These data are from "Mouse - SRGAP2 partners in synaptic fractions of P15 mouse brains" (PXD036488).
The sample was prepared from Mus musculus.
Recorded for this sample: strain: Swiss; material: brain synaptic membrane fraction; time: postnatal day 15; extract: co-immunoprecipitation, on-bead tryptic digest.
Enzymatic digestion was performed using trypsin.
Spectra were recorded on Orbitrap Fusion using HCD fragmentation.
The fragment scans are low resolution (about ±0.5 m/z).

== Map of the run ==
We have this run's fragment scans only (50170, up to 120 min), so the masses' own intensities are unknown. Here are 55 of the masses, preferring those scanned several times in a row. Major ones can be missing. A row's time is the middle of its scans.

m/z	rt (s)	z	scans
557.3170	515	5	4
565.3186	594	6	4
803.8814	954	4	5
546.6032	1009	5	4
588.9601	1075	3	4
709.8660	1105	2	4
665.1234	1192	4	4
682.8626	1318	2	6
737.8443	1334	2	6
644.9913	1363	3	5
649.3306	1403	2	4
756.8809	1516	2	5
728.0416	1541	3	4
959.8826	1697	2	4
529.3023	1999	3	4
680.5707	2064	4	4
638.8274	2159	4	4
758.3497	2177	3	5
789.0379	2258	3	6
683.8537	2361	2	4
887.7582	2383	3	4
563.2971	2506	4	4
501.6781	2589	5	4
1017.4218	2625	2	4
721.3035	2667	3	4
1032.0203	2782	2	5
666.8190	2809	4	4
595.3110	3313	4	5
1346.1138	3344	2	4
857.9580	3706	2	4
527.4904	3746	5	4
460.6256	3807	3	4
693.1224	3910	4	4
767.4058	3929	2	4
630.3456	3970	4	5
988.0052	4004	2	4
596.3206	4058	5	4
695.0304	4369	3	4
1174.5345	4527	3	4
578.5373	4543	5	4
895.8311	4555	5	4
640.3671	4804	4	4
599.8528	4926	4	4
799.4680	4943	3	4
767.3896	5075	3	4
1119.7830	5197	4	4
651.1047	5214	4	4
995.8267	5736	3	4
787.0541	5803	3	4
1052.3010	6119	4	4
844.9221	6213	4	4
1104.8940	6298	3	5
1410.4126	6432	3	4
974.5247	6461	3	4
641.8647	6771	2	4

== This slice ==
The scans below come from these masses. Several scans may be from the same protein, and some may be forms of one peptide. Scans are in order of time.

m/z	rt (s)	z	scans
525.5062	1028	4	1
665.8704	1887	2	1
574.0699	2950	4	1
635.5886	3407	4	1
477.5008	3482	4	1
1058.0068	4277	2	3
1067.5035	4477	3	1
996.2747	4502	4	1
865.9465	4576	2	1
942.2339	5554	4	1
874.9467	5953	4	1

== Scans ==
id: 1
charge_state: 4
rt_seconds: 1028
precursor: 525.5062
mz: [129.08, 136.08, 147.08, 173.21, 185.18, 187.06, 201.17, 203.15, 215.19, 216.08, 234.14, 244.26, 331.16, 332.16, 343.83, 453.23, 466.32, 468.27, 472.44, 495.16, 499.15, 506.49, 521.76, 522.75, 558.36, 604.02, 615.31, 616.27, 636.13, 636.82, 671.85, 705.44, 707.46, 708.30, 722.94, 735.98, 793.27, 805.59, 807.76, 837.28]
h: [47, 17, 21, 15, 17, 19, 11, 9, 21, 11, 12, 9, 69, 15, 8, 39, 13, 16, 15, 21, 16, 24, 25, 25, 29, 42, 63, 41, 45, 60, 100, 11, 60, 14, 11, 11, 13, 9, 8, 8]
Identified fragments: y1 +K = 147.08, y2 +S = 234.14, y3 +P = 331.16, y6 +GGI = 558.36, y7 +G = 615.31, y8++ +A = 343.83, b12++ = 636.13, b13++ +A = 671.85, b14++ +A = 707.46, y1-H2O = 129.08, b2-H2O = 187.06, b4-H2O = 453.23
Candidate peptides:
1. FGHEGRTWGDAGAAAGGGIPSK (probable)

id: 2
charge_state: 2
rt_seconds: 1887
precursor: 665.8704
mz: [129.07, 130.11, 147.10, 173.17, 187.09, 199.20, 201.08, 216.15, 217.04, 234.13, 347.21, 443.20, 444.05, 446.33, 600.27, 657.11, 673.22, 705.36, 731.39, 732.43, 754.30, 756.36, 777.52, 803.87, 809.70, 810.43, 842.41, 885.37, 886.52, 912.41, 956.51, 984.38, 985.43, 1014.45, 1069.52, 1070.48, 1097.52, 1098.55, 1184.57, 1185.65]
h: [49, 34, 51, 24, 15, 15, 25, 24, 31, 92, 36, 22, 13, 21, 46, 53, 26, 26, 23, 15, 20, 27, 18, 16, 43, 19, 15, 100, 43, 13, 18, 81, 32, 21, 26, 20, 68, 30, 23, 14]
Identified fragments: y1 +K = 147.10, y2 +S = 234.13, y3 +L = 347.21, y4 +V = 446.33, y7 +VGE = 731.39, b5 = 600.27, b7 +VG = 756.36, b8 +E = 885.37, b8++ = 443.20, b9 +V = 984.38, b10 +L = 1097.52, b11 +S = 1184.57, y2-H2O = 216.15, y2-NH3 = 217.04, a9 = 956.51, a10 = 1069.52, a1 or y1-H2O = 129.07, parent-H2O++ = 657.11, b8 iso1 = 886.52, b9 iso1 = 985.43, b10 iso1 = 1098.55, b11 iso1 = 1185.65
Candidate peptides:
1. RNTLDVGEVLSK (confident)

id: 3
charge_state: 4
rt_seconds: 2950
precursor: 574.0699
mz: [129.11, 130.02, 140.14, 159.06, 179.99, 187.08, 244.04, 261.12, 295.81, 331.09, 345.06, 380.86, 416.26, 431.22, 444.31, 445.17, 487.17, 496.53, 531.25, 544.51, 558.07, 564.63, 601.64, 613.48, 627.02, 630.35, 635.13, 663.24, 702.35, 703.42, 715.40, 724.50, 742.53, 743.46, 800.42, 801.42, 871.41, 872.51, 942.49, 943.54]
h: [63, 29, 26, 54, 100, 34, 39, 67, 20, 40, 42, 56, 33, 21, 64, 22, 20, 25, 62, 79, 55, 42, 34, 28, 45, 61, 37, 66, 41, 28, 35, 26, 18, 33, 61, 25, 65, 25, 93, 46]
Identified fragments: y4 = 444.31, y5 +S = 531.25, y6 +V = 630.35, y7 +L = 743.46, y8 +G = 800.42, y9 +A = 871.41, y10 +A = 942.49, y16+++ = 544.51, b2 +LM[+15.9949] = 261.12, b6 = 663.24, b11++ = 627.02, b4-H2O = 431.22, y4 iso1 = 445.17, y8 iso1 = 801.42, y9 iso1 = 872.51, y10 iso1 = 943.54
Candidate peptides:
1. LM[+15.9949]STVDPKLNHVAAGLVSPSLK (confident)

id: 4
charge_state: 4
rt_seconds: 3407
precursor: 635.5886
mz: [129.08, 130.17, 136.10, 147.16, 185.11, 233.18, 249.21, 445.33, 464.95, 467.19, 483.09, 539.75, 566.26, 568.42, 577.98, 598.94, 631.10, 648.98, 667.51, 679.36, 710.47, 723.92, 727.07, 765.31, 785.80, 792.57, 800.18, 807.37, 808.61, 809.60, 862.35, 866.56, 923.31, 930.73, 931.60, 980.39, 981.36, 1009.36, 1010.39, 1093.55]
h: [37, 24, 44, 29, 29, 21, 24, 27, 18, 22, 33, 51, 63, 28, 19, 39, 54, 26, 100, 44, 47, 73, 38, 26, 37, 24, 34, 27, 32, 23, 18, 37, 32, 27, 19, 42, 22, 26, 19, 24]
Identified fragments: y1 +K = 147.16, y10++ = 598.94, y11++ +H = 667.51, y11+++ = 445.33, y12++ +L = 723.92, y12+++ = 483.09, y14+++ +GI = 539.75, y15++ +D = 866.56, y15+++ = 577.98, y16++ +E = 930.73, b3 +RYF = 467.19, b4 +V = 566.26, b5 +L = 679.36, b7 +ED = 923.31, b8 +G = 980.39, b9 +I = 1093.55, b18+++ = 727.07, a1 or y1-H2O = 129.08, b6 or y14++ = 808.61, parent-H2O++++ = 631.10, Imm-Y = 136.10, b8 iso1 = 981.36
Candidate peptides:
1. RYFVLEDGILHYATTRQDITK (confident)

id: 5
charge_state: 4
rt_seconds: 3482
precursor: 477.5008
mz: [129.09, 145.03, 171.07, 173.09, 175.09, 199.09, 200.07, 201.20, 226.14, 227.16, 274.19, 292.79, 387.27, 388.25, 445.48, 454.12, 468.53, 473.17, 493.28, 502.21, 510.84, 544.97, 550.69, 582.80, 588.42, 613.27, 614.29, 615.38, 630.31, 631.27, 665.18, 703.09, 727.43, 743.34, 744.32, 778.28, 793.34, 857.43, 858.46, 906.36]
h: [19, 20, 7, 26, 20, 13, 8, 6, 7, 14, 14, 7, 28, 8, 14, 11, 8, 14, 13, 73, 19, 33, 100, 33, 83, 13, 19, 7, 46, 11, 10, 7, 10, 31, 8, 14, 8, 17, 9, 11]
Identified fragments: y1 +R = 175.09, y2 +V = 274.19, y3 +L = 387.27, y4 +D = 502.21, y5 +Q = 630.31, y6 +L = 743.34, y7 +N = 857.43, y8++ +K = 493.28, y14+++ = 588.42, b2 +GS = 145.03, b10++ = 582.80, y5-NH3 = 613.27, y9++ or y13+++ = 550.69, parent-H2O++++ = 473.17, y3 iso1 = 388.25, y5 iso1 = 631.27, y6 iso1 = 744.32, y7 iso1 = 858.46
Candidate peptides:
1. GSIDRMFDKNLQDLVR (confident)

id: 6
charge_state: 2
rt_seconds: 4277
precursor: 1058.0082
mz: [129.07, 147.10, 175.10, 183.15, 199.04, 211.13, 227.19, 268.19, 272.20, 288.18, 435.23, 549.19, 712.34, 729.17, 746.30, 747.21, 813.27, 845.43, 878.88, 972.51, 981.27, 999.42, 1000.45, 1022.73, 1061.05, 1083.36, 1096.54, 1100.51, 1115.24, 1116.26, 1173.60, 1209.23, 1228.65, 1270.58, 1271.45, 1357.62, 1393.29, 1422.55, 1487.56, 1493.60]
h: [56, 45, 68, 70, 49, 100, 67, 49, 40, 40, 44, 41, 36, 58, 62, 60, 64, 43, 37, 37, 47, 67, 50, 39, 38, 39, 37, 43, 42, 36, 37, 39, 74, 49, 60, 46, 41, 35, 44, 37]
Identified fragments: y1 +R = 175.10, y2 +L = 288.18, y3 +F = 435.23, y7 = 972.51, y8 +Q = 1100.51, y9 +Q = 1228.65, y10 +E = 1357.62, b2 +LL = 227.19, a2 = 199.04
Candidate peptides:
1. LLETTAEEQQQDFM[+15.9949]FLR (confident)

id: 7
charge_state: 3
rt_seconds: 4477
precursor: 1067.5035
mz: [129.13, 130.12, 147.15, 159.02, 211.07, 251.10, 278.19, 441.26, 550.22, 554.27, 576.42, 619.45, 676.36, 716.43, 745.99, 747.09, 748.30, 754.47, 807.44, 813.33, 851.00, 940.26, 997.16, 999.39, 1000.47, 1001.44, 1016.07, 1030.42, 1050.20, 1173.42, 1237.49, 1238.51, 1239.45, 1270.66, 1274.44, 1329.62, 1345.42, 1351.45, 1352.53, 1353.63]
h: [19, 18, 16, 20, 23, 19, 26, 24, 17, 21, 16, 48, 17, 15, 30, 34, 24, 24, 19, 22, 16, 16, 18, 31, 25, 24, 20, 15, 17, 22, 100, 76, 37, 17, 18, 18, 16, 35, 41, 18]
Identified fragments: y1 +K = 147.15, y2 +M = 278.19, y3 +Y = 441.26, y4 +L = 554.27, y6 +EA = 754.47, y10 = 1237.49, y10++ = 619.45, y11 +N = 1351.45, y11++ = 676.36, b2 +LH = 251.10, b9 = 940.26, y1-H2O = 129.13, b8-H2O = 807.44, y10 iso1 = 1238.51
Candidate peptides:
1. LHSLSISSDTTADSFSSLNPEEQEALYMK (probable)

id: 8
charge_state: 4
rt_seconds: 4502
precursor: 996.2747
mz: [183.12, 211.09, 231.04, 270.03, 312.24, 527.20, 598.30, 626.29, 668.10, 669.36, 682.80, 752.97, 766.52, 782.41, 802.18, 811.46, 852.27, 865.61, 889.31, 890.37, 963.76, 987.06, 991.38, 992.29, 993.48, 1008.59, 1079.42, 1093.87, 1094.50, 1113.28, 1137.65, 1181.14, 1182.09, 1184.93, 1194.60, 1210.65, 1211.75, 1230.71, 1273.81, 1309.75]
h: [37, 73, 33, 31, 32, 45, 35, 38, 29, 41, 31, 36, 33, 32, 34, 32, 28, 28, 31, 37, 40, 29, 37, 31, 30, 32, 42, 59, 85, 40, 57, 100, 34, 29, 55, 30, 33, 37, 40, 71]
Identified fragments: y5 = 527.20, y6 +A = 598.30, y7 +A = 669.36, y8 +I = 782.41, y12 = 1194.60, y21++ = 1094.50, y22++ +S = 1137.65, y23++ +S = 1181.14, y24++ +V = 1230.71, y26++ +GT = 1309.75, b12++ = 626.29, b13++ +L = 682.80, b16++ +GTV = 811.46, b35+++ = 1184.93
Candidate peptides:
1. SSPPRPQPPPPLLGTVSSPSSSPTHLWPSEVIAAPPSAR (probable)

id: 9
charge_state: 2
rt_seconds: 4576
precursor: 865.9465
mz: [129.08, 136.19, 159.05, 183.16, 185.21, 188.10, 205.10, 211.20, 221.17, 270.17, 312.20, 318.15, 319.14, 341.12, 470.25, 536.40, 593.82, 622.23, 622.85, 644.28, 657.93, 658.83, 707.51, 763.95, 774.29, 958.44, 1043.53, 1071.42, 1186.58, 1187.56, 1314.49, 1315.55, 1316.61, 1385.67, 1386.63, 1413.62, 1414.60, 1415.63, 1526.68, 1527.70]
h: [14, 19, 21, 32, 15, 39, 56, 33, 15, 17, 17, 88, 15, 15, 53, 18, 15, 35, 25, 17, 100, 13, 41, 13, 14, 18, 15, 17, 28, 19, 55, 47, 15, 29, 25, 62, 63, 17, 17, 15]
Identified fragments: y1 +W = 205.10, y2 +L = 318.15, b2 +LR = 270.17, b3 +A = 341.12, b4 +E = 470.25, b9 = 958.44, b10 +L = 1071.42, b10++ = 536.40, b11 +D = 1186.58, b11++ = 593.82, b12++ +G = 622.23, b13 +A = 1314.49, b13++ = 657.93, b14 +V = 1413.62, b14++ = 707.51, b15 +L = 1526.68, b15++ = 763.95, a10 = 1043.53, a14 = 1385.67, Imm-Y = 136.19, Imm-W = 159.05, b11 iso1 = 1187.56, b13 iso1 = 1315.55, b14 iso1 = 1414.60, b15 iso1 = 1527.70
Candidate peptides:
1. LRAEPGYGNLDGAVLW (confident)

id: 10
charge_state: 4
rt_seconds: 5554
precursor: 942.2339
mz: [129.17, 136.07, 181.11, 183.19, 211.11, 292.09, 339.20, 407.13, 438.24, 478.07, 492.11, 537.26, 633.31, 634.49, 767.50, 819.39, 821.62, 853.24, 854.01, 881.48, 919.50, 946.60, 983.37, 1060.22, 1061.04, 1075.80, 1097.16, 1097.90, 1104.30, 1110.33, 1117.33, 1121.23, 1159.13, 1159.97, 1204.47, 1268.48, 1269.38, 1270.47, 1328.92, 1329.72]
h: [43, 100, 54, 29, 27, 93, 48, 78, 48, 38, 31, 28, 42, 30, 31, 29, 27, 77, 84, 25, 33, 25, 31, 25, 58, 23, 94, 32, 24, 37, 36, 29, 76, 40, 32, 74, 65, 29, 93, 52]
Identified fragments: y4 = 537.26, y8 = 983.37, y8++ = 492.11, y11 +PGM = 1268.48, y17++ = 946.60, y19++ +DL = 1060.22, y20++ +I = 1117.33, y23+++ +VVQ = 854.01, y24++ +P = 1328.92, y30+++ = 1097.16, y32+++ +DA = 1159.13, b2 +YQ = 292.09, b3 +D = 407.13, b4 +A = 478.07, b10 = 1110.33, b14++ = 767.50, b16++ +ID = 881.48, Imm-Y = 136.07, y11 iso1 = 1269.38
Candidate peptides:
1. YQDAPGVEHIPVVQIDLSVPLKVPGMPM[+15.9949]SDQYVK (probable)

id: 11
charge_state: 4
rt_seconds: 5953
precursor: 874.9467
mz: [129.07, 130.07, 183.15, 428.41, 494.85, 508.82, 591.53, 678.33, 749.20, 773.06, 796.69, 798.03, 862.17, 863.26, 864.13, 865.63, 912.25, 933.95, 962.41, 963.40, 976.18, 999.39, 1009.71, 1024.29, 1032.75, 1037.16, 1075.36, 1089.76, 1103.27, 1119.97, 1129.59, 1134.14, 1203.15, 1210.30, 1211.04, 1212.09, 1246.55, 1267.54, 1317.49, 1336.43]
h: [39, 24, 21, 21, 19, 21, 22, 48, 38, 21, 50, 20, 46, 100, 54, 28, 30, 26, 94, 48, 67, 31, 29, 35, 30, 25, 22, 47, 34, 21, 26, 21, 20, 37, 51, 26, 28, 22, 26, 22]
Identified fragments: y6 = 678.33, y7 +A = 749.20, y8 +N = 863.26, y9 +V = 962.41, y10 +I = 1075.36, y12 +GN = 1246.55, y13 +A = 1317.49, y15++ +LN = 773.06, b9++ = 508.82, b10 +I = 1129.59, b14++ = 796.69, b15++ +M = 862.17, b17++ +VE = 976.18, b18++ +L = 1032.75, b19++ +N = 1089.76, b22++ +AGN = 1211.04, b23++ +I = 1267.54, b9-NH3 = 999.39, a1 = 129.07, y8 iso1 = 864.13, y9 iso1 = 963.40
Candidate peptides:
1. RSKPTDIFAIGFEEMVELNAGNIVNASTTNQK selected as M+2 (probable)

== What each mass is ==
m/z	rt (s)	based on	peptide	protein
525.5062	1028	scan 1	FGHEGRTWGDAGAAAGGGIPSK	Prkar2b
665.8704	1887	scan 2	RNTLDVGEVLSK	Agap1
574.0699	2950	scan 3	LM[+15.9949]STVDPKLNHVAAGLVSPSLK	Srsf11
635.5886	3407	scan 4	RYFVLEDGILHYATTRQDITK	Osbpl7
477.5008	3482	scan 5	GSIDRMFDKNLQDLVR	Ap3d1
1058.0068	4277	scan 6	LLETTAEEQQQDFM[+15.9949]FLR	Trmt10c
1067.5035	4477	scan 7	LHSLSISSDTTADSFSSLNPEEQEALYMK	Osbpl7
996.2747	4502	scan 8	SSPPRPQPPPPLLGTVSSPSSSPTHLWPSEVIAAPPSAR	Fam117b
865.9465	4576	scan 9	LRAEPGYGNLDGAVLW	Osbpl7
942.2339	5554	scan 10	YQDAPGVEHIPVVQIDLSVPLKVPGMPM[+15.9949]SDQYVK	Ap3d1
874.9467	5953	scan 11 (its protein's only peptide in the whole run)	RSKPTDIFAIGFEEMVELNAGNIVNASTTNQK selected as M+2	Synj1 (rests on one peptide)

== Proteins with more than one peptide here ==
- Scans 4, 7 and 9: 3 peptides of Oxysterol-binding protein (Osbpl7, A2A716). These scans cover residues 68-88, 347-375 and 822-837 of its 837 residues.
- Scans 5 and 10: 2 peptides of AP-3 complex subunit delta-1 (Ap3d1, O54774). These scans cover residues 8-23 and 693-726 of its 1199 residues.